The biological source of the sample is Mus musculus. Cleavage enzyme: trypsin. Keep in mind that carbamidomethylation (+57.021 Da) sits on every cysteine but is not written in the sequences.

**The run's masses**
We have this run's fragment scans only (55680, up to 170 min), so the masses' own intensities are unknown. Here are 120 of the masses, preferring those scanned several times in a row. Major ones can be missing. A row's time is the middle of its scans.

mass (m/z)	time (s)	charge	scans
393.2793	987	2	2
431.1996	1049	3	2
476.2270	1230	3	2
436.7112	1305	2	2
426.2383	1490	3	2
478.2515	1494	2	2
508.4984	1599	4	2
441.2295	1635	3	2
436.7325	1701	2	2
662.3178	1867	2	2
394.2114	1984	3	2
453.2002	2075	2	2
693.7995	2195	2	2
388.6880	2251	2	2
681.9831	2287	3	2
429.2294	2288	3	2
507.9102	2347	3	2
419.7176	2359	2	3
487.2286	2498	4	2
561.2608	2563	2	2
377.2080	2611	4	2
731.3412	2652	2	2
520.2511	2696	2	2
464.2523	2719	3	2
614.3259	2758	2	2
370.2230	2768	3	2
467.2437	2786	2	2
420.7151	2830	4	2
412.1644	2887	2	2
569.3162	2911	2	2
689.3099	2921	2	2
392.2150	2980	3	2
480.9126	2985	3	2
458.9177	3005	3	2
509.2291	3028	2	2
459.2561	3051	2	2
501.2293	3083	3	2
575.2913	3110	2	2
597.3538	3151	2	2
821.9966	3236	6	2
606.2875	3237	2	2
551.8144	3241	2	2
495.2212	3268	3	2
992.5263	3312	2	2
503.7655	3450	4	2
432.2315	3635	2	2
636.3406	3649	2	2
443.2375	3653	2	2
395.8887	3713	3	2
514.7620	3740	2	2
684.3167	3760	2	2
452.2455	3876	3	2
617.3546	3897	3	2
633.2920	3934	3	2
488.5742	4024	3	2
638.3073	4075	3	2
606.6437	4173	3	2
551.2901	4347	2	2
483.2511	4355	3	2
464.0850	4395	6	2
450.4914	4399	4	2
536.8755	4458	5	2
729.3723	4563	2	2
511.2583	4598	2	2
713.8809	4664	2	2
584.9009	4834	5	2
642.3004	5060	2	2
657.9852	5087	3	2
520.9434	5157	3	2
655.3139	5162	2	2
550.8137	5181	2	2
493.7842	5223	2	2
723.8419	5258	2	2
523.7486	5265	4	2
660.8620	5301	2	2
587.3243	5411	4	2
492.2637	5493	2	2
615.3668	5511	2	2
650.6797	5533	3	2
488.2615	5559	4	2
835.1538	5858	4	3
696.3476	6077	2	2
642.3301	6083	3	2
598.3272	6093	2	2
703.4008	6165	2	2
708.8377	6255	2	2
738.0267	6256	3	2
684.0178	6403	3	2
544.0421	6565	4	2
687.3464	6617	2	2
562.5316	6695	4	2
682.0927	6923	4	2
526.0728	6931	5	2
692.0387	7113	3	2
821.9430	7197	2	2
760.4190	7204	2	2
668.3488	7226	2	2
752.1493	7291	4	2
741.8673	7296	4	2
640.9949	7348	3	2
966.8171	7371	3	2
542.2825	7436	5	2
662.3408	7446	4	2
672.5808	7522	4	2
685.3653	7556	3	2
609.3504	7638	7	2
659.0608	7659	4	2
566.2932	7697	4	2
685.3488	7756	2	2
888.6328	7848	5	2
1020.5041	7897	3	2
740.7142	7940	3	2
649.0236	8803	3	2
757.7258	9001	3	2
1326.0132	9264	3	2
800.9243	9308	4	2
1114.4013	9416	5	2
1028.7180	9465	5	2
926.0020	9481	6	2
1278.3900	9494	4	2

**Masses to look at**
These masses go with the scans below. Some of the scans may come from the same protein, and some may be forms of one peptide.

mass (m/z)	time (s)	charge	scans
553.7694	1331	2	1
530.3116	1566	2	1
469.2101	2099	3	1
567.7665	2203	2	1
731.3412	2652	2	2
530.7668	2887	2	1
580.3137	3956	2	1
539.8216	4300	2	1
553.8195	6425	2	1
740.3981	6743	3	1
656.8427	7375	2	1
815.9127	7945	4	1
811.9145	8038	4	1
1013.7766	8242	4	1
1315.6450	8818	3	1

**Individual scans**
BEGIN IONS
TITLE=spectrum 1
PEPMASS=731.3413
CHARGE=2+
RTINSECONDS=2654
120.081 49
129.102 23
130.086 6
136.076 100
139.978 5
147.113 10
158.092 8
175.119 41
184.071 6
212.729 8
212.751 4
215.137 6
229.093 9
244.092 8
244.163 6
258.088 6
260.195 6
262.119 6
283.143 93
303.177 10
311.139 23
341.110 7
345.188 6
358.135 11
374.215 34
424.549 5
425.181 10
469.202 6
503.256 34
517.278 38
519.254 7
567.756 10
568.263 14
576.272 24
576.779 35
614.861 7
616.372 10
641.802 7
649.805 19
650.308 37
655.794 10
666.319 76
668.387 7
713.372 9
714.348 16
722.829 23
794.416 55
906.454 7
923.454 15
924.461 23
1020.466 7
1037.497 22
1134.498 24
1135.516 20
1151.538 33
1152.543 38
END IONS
What it could be:
* YFNNEKYEAQR (prob. 99%)
From: Iron-sulfur clusters transporter ABCB7, mitochondrial (Abcb7, Q61102)
Assigned peaks: imm F 120.08, imm Y 136.08, y1-NH3 158.09, y1 175.12, int(NN) 229.09, int(NE) 244.09, int(FN) 262.12, a2 283.14, y2 303.18, b2 311.14, int(NNE) 358.14, y3 374.22, b3 425.18, y4 503.26, y8^2 519.25, y9-NH3^2 567.76, y9^2 576.27, y10^2 649.81, y5 666.32, prec-NH3^2 722.83, y6 794.42, y7 923.45, y8-NH3 1020.47, y8 1037.50, y9 1151.54, y9 M+1 1152.54

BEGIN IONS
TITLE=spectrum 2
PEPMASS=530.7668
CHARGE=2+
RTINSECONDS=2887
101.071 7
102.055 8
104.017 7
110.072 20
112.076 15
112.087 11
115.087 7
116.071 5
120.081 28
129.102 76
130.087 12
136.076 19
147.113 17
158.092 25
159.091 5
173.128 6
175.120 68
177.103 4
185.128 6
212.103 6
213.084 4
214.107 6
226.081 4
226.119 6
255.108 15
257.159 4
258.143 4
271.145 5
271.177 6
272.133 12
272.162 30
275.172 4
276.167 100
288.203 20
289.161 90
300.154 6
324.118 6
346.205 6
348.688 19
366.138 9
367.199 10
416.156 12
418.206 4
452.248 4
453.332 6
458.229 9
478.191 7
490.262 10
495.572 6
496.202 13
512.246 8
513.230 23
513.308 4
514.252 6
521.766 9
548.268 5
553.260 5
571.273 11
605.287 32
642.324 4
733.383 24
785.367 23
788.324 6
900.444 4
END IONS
What it could be:
* (fo)-EGLKDVDTR (prob. 85%)
From: Iron-sulfur clusters transporter ABCB7, mitochondrial (Abcb7, Q61102)
Assigned peaks: imm E 102.06, imm R-NH3 112.09, y1-NH3 158.09, y1 175.12, y2 276.17, a3 300.15, y6^2 367.20, y8^2 452.25, y4 490.26, prec-H2O^2 521.77, b5-H2O 553.26, b5 571.27, y5 605.29, y6 733.38, b7 785.37

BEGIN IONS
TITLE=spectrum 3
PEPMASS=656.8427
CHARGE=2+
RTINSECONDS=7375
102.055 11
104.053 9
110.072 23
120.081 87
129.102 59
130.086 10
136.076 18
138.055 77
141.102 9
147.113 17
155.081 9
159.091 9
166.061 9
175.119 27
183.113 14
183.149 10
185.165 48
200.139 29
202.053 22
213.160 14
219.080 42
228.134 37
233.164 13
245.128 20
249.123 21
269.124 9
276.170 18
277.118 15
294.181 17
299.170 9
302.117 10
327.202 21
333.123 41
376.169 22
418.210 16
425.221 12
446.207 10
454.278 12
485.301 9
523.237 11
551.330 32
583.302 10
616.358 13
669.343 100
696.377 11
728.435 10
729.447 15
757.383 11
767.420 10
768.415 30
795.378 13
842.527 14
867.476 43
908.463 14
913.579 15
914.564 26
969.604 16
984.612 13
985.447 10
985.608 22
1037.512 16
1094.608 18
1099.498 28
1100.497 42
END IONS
What it could be:
* AM(ox)NIVVPFMFK (prob. 99%)
From: Iron-sulfur clusters transporter ABCB7, mitochondrial (Abcb7, Q61102)
Assigned peaks: imm M 104.05, imm F 120.08, y1-H2O 129.10, y1-NH3 130.09, y1 147.11, b2-CH4SO 155.08, b2 219.08, b3-CH4SO 269.12, y2-H2O 276.17, y2 294.18, int(NIV) 327.20, b3 333.12, int(PFM) 376.17, a4 418.21, y3 425.22, b4 446.21, int(PFMF) 523.24, y5 669.34, y6 768.42, y7 867.48, y9 1094.61

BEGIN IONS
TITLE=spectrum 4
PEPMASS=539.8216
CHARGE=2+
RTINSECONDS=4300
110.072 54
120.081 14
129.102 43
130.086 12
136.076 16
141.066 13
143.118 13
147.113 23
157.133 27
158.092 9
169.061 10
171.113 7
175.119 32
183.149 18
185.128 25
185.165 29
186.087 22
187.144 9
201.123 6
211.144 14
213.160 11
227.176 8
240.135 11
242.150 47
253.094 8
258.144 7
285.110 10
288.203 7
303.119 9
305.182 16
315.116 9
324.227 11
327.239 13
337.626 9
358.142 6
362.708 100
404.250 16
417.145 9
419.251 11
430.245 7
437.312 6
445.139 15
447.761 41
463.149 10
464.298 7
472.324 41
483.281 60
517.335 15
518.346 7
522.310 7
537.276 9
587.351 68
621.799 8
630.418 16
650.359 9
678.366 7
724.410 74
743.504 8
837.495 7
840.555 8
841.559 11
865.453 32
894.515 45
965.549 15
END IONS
What it could be:
* LAGLHDAILR (prob. 99%)
From: Iron-sulfur clusters transporter ABCB7, mitochondrial (Abcb7, Q61102)
Assigned peaks: imm H 110.07, int(GL-CO) 143.12, a2 157.13, y1-NH3 158.09, int(GL) 171.11, y1 175.12, b2 185.13, int(IL) 227.18, b3 242.15, int(HD) 253.09, y2 288.20, y6^2 362.71, y7^2 419.25, y8^2 447.76, y4 472.32, y9^2 483.28, y5 587.35, y6 724.41, y7 837.50, y8 894.52, y9 965.55

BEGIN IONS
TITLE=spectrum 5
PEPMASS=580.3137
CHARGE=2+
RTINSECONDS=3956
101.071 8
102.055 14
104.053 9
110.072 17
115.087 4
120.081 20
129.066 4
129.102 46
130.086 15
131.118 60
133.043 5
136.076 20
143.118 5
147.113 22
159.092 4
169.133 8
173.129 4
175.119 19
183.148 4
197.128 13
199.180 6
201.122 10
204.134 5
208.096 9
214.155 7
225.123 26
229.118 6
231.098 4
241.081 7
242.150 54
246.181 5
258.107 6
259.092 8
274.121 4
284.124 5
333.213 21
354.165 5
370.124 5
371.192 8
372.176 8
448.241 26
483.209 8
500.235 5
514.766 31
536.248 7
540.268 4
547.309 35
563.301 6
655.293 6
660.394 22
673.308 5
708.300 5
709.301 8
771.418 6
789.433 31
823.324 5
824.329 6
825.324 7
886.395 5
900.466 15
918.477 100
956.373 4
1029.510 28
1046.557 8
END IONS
What it could be:
* LQEEIVN(deam)SVK (prob. 99%)
From: Iron-sulfur clusters transporter ABCB7, mitochondrial (Abcb7, Q61102)
Assigned peaks: imm Q 101.07, imm E 102.06, y1-H2O 129.10, y1-NH3 130.09, y1 147.11, a2 214.16, b2-NH3 225.12, int(EE-CO) 231.10, int(EE-H2O) 241.08, b2 242.15, y2 246.18, int(QE) 258.11, int(EE) 259.09, y3 333.21, b3-NH3 354.17, b3 371.19, int(EEI) 372.18, y4 448.24, b4-NH3 483.21, b4 500.24, y9-H2O^2 514.77, y5 547.31, y6 660.39, y7-H2O 771.42, y7 789.43, y8-H2O 900.47, y8 918.48, y9-NH3 1029.51

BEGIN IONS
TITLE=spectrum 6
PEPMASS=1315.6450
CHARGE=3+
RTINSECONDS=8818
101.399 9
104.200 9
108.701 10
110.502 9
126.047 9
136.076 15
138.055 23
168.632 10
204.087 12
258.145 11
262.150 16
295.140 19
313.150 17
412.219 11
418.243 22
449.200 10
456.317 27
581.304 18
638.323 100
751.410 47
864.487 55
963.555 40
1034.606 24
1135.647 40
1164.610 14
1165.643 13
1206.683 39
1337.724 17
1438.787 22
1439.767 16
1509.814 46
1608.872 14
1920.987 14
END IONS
What it could be:
* YAVDSLNQMSGNMLNLSDAPNTVATMATAVLIGYGVSR (prob. 90%)
From: Iron-sulfur clusters transporter ABCB7, mitochondrial (Abcb7, Q61102)
Assigned peaks: imm Y 136.08, y2 262.15, int(PNT-H2O) 295.14, int(PNT) 313.15, int(PNTV) 412.22, y4 418.24, b4 449.20, y5 581.30, y6 638.32, y7 751.41, y8 864.49, y9 963.56, y10 1034.61, y11 1135.65, y12 1206.68, y13 1337.72, y14 1438.79, y15 1509.81, y16 1608.87, y19 1920.99

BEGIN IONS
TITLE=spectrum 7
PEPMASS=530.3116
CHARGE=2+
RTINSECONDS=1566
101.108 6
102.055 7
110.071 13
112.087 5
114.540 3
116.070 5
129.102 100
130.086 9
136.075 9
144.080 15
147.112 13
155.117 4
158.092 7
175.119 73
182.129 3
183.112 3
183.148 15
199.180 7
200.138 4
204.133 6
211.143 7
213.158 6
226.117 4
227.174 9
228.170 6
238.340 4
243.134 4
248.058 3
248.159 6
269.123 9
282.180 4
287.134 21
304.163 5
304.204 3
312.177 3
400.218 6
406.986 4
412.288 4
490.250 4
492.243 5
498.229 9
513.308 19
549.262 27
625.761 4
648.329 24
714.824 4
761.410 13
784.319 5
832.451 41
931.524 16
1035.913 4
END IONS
What it could be:
* KVAIVGGSGSGK (prob. 99%)
From: Iron-sulfur clusters transporter ABCB7, mitochondrial (Abcb7, Q61102)
Assigned peaks: a1 101.11, y1-H2O 129.10, y1-NH3 130.09, y1 147.11, y2 204.13, b2-NH3 211.14, b2 228.17, b3-NH3 282.18, b7-H2O^2 304.20, b4 412.29, y6 492.24, y7 549.26, y8 648.33, y9 761.41, y10 832.45, y11 931.52

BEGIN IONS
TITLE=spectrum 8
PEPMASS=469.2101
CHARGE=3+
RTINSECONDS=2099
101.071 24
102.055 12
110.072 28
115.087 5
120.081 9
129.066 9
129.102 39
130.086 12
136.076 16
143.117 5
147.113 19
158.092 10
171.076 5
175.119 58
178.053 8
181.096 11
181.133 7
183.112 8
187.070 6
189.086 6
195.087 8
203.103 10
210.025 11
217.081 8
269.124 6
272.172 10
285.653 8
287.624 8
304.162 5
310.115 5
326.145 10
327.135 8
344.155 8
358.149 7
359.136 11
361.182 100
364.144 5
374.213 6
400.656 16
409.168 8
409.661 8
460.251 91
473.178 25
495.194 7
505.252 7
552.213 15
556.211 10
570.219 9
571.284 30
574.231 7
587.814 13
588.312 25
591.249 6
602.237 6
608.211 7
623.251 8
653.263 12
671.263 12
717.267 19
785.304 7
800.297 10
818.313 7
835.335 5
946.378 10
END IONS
What it could be:
* M(ox)PHGYDTQVGER (prob. 99%)
From: Iron-sulfur clusters transporter ABCB7, mitochondrial (Abcb7, Q61102)
Assigned peaks: imm Q 101.07, imm E 102.06, imm H 110.07, imm Y 136.08, y1-NH3 158.09, y1 175.12, y3^2 181.10, int(GE) 187.07, int(DT-CO) 189.09, int(HG) 195.09, int(DT) 217.08, y5-H2O^2 285.65, y2 304.16, y3-NH3 344.16, int(HGY) 358.15, b6^2 359.14, y3 361.18, b3-H2O 364.14, b7-H2O^2 400.66, b7^2 409.66, y4 460.25, int(HGYD) 473.18, y5-NH3 571.28, y5 588.31, b5 602.24, b6 717.27, b7-H2O 800.30, b7 818.31, b8 946.38

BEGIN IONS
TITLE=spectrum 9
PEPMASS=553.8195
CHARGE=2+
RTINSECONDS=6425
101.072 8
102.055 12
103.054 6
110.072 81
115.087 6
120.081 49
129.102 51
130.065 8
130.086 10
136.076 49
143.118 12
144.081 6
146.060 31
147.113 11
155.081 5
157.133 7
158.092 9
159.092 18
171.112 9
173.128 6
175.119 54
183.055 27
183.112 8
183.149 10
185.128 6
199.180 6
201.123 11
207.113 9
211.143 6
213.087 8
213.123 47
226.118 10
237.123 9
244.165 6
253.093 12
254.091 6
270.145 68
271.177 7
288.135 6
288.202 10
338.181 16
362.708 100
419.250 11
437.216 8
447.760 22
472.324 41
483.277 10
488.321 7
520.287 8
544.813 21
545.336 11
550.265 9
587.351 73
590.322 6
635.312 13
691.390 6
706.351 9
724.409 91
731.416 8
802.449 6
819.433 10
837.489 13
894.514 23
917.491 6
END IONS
Against scan 4, this peptide measures about 28.00 Da heavier. The peaks in common include scan 4's y5, y6, y6^2, y7, y7^2, y8, y8^2 and y9^2. Shifted by that mass: that scan's b2 to 213.12, b3 to 270.15.
What it could be:
* (fo)-LAGLHDAILR (prob. 90%)
From: Iron-sulfur clusters transporter ABCB7, mitochondrial (Abcb7, Q61102)
Assigned peaks: imm H 110.07, int(GL-CO) 143.12, y1-NH3 158.09, int(GL) 171.11, y1 175.12, a2 185.13, b2 213.12, int(HD) 253.09, b3 270.15, y2-NH3 271.18, y2 288.20, y6^2 362.71, y7^2 419.25, int(LHDA) 437.22, y8^2 447.76, y4 472.32, y9^2 483.28, b5 520.29, prec-H2O^2 544.81, y5 587.35, b6 635.31, b7 706.35, y6 724.41, b8 819.43, y7 837.49, y8 894.51

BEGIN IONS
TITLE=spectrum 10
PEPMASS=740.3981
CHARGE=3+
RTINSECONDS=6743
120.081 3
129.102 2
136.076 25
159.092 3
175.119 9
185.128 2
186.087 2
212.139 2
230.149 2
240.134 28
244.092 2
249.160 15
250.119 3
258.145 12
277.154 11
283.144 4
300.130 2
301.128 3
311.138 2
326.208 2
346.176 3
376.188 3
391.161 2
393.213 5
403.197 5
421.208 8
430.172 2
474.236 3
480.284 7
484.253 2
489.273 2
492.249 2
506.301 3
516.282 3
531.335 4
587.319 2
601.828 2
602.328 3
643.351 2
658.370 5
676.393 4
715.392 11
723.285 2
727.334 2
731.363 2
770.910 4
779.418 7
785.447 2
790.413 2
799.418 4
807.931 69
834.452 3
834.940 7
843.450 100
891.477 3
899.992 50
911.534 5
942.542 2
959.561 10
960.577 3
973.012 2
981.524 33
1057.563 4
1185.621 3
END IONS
What it could be:
* GSIYLAGQNLQDVSLESLRR (prob. 99%)
From: Iron-sulfur clusters transporter ABCB7, mitochondrial (Abcb7, Q61102)
Assigned peaks: imm Y 136.08, y1 175.12, int(LA) 185.13, int(GQ) 186.09, a3 230.15, b3-H2O 240.13, int(QD) 244.09, int(IY-CO) 249.16, b3 258.15, int(IY) 277.15, int(GQN) 300.13, a4 393.21, b4-H2O 403.20, b4 421.21, y8^2 480.28, int(QNLQ) 484.25, b5-H2O 516.28, y4 531.34, b6-H2O 587.32, y10^2 601.83, y5-NH3 643.35, y11^2 658.37, y12^2 715.39, y13-NH3^2 770.91, y13^2 779.42, b8 790.41, y14-NH3^2 799.42, y14^2 807.93, y15-H2O^2 834.45, y15-NH3^2 834.94, y15^2 843.45, y16-NH3^2 891.48, y16^2 899.99, y8-NH3 942.54, y8 959.56, y17-NH3^2 973.01, y17^2 981.52, y9-NH3 1057.56, y10-NH3 1185.62

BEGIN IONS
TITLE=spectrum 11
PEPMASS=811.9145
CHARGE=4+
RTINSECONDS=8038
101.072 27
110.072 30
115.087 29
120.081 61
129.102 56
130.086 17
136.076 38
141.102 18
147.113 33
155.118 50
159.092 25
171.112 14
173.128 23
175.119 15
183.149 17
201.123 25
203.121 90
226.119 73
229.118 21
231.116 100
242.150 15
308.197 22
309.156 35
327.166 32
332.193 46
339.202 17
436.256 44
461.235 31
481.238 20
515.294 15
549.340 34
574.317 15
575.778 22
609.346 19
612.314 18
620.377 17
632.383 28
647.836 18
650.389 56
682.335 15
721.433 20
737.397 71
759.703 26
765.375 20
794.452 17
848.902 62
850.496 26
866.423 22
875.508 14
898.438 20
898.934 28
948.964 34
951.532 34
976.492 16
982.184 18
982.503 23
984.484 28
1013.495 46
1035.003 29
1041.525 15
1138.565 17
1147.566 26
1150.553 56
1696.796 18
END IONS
What it could be:
* VMAPPLQITPQTATVAFDNVHFEYIEGQK (prob. 99%)
From: Iron-sulfur clusters transporter ABCB7, mitochondrial (Abcb7, Q61102)
Assigned peaks: imm Q 101.07, imm H 110.07, imm F 120.08, y1-H2O 129.10, y1-NH3 130.09, imm Y 136.08, y1 147.11, int(VA) 171.11, int(TV-CO) 173.13, int(TV) 201.12, a2 203.12, int(PQ) 226.12, b2 231.12, int(LQ) 242.15, int(PPL) 308.20, int(TPQ-H2O) 309.16, int(TPQ) 327.17, y3 332.19, int(PLQ) 339.20, int(PPLQ) 436.26, y4 461.24, int(PPLQI) 549.34, y5 574.32, y9^2 575.78, b6 609.35, int(PPLQIT) 650.39, y11^2 682.34, b7 737.40, y20^3 765.38, y14^2 848.90, y7 866.42, y15^2 898.44, y15^2 M+1 898.93, y16^2 948.96, b9 951.53, y17^2 984.48, y8 1013.50, y18^2 1035.00, y20^2 1147.57, y9 1150.55, y14 1696.80

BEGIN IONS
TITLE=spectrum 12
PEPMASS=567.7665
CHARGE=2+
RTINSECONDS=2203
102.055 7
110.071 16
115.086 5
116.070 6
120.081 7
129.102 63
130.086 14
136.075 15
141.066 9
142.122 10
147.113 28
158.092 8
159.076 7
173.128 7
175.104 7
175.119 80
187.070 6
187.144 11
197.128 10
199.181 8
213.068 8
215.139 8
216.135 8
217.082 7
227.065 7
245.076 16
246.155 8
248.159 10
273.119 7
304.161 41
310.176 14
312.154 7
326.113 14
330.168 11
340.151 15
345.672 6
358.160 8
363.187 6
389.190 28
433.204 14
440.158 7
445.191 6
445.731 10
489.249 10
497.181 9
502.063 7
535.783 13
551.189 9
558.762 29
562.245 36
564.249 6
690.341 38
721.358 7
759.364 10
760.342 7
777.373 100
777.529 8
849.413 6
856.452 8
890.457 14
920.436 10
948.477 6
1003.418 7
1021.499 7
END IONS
What it could be:
* (fo)-ESLSKEEER (prob. 90%)
From: Iron-sulfur clusters transporter ABCB7, mitochondrial (Abcb7, Q61102)
Assigned peaks: imm E 102.06, y1-NH3 158.09, y1 175.12, int(SK) 216.14, a2 217.08, b2-H2O 227.07, b2 245.08, y2 304.16, a3 330.17, b3-H2O 340.15, y5^2 345.67, b3 358.16, y6^2 389.19, y3 433.20, b4 445.19, y7^2 445.73, y8^2 489.25, prec-H2O^2 558.76, y4 562.25, y5 690.34, y6-H2O 759.36, y6-NH3 760.34, y6 777.37, y7 890.46

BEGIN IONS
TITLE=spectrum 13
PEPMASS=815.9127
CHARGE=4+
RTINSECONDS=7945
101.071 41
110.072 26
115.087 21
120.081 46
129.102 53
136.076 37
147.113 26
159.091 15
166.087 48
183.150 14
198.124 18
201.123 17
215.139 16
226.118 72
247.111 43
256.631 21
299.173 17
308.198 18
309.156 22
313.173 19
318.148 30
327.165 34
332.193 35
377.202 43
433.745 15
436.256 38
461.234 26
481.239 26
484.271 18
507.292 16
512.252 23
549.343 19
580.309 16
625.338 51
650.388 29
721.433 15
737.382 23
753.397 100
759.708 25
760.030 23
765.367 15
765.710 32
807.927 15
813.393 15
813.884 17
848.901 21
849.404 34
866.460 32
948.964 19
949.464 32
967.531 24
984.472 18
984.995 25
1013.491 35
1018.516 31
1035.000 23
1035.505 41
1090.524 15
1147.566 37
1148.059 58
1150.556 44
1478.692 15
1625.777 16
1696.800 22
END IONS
Against scan 11, this peptide measures about 15.99 Da heavier. Shared peaks include that scan's y9, y14, y14^2, y16^2, y17^2, y18^2, y20^2 and y20^3. Moved by the same mass: that scan's b2 to 247.11, b6 to 625.34, b7 to 753.40, b9 to 967.53.
What it could be:
* VM(ox)APPLQITPQTATVAFDNVHFEYIEGQK (prob. 99%)
From: Iron-sulfur clusters transporter ABCB7, mitochondrial (Abcb7, Q61102)
Assigned peaks: imm Q 101.07, imm H 110.07, imm F 120.08, y1-H2O 129.10, imm Y 136.08, y1 147.11, int(PQ-CO) 198.12, int(TV) 201.12, int(IT) 215.14, int(PQ) 226.12, b2 247.11, int(PPL) 308.20, int(TPQ-H2O) 309.16, b3 318.15, int(TPQ) 327.17, y3 332.19, int(PPLQ) 436.26, y4 461.23, b5 512.25, int(PPLQI) 549.34, b6 625.34, int(PPLQIT) 650.39, y6 737.38, b7 753.40, y20^3 765.37, y13^2 813.39, y14^2 848.90, y7-NH3 849.40, y16^2 948.96, y16^2 M+1 949.46, b9 967.53, y17^2 984.47, y8 1013.49, y18^2 1035.00, y18^2 M+1 1035.51, y19-NH3^2 1090.52, y20^2 1147.57, y20^2 M+1 1148.06, y9 1150.56, y12 1478.69, y13 1625.78, y14 1696.80

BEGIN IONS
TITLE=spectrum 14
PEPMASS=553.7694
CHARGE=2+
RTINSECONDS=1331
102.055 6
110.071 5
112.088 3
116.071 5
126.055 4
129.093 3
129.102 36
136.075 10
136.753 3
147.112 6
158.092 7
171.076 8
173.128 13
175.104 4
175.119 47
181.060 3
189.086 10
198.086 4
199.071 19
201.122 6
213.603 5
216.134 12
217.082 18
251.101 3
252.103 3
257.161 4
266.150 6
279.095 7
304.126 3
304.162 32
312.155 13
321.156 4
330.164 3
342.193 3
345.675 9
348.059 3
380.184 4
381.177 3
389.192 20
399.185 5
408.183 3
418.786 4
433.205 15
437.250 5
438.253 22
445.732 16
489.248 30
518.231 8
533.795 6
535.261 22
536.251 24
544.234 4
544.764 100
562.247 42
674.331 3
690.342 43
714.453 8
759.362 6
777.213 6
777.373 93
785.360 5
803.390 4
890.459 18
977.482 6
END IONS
Against scan 12, the neutral mass is about 27.99 Da lighter. The peaks in common include scan 12's y4, y5, y5^2, y6, y6^2, y7, y7^2 and y8^2. Moved by the same mass: scan 12's b2 to 217.08, b3 to 330.16.
What it could be:
* ESLSKEEER (prob. 99%)
From: Iron-sulfur clusters transporter ABCB7, mitochondrial (Abcb7, Q61102)
Assigned peaks: a1 102.06, imm R-NH3 112.09, y1-NH3 158.09, int(SL-CO) 173.13, y1 175.12, a2 189.09, b2-H2O 199.07, int(SL) 201.12, int(SK) 216.13, b2 217.08, y2 304.16, b3-H2O 312.16, b3 330.16, y5^2 345.68, y6-H2O^2 380.18, y6^2 389.19, b4-H2O 399.19, y3 433.21, y7^2 445.73, y8^2 489.25, y4-H2O 544.23, prec-H2O^2 544.76, y4 562.25, b6 674.33, y5 690.34, y6-H2O 759.36, y6 777.37, b7-H2O 785.36, y7 890.46, y8 977.48

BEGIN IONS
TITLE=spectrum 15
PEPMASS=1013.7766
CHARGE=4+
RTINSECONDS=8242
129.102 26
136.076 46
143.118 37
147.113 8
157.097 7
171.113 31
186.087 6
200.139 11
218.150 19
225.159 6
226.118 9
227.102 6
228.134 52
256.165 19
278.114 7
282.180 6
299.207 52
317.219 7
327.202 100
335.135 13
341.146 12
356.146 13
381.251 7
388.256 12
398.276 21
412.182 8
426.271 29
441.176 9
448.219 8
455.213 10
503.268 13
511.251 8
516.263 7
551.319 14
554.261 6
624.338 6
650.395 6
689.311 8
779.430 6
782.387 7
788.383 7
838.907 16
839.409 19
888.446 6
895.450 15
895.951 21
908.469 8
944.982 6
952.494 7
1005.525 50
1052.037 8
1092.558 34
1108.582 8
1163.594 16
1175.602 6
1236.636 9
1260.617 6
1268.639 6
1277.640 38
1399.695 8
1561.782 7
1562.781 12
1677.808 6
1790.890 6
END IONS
What it could be:
* AVGVVPQDAVLFHNTIYYNLLYGNINASPEEVYAVAK (prob. 90%)
From: Iron-sulfur clusters transporter ABCB7, mitochondrial (Abcb7, Q61102)
Assigned peaks: y1-H2O 129.10, imm Y 136.08, a2 143.12, y1 147.11, int(VG) 157.10, b2 171.11, int(NA) 186.09, a3 200.14, y2 218.15, int(PQ) 226.12, int(PE) 227.10, b3 228.13, int(VGV) 256.17, int(YN) 278.11, y3-H2O 299.21, y3 317.22, b4 327.20, int(YGN) 335.14, int(PQD) 341.15, int(PEE) 356.15, y4 388.26, a5 398.28, int(PQDA) 412.18, b5 426.27, int(YYN) 441.18, int(LYGN) 448.22, int(PEEV) 455.21, y9^2 503.27, int(PQDAV) 511.25, y5 551.32, int(IYYN) 554.26, int(PQDAVL) 624.34, int(PEEVYA) 689.31, y7 779.43, y8 908.47, y9 1005.53, y10 1092.56, y11 1163.59, y12-NH3 1260.62, y12 1277.64, y15 1561.78, y15 M+1 1562.78

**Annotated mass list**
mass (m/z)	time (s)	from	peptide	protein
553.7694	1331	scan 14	ESLSKEEER	Abcb7
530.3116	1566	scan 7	KVAIVGGSGSGK	Abcb7
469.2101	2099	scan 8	M(ox)PHGYDTQVGER	Abcb7
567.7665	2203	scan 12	(fo)-ESLSKEEER	Abcb7
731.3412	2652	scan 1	YFNNEKYEAQR	Abcb7
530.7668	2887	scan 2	(fo)-EGLKDVDTR	Abcb7
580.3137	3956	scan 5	LQEEIVN(deam)SVK	Abcb7
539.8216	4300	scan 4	LAGLHDAILR	Abcb7
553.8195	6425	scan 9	(fo)-LAGLHDAILR	Abcb7
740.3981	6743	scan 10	GSIYLAGQNLQDVSLESLRR	Abcb7
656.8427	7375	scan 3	AM(ox)NIVVPFMFK	Abcb7
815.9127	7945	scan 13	VM(ox)APPLQITPQTATVAFDNVHFEYIEGQK	Abcb7
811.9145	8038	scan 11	VMAPPLQITPQTATVAFDNVHFEYIEGQK	Abcb7
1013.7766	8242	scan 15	AVGVVPQDAVLFHNTIYYNLLYGNINASPEEVYAVAK	Abcb7
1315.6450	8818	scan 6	YAVDSLNQMSGNMLNLSDAPNTVATMATAVLIGYGVSR	Abcb7

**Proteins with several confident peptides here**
- Scans 1, 2, 3, 4, 5, 6, 7, 8, 9, 10, 11, 12, 13, 14 and 15: 12 peptides of Iron-sulfur clusters transporter ABCB7, mitochondrial (Abcb7, Q61102). These scans cover residues 110-118, 152-200, 345-355, 458-486, 500-511, 527-605, 725-733 and 736-745 of its 752 residues.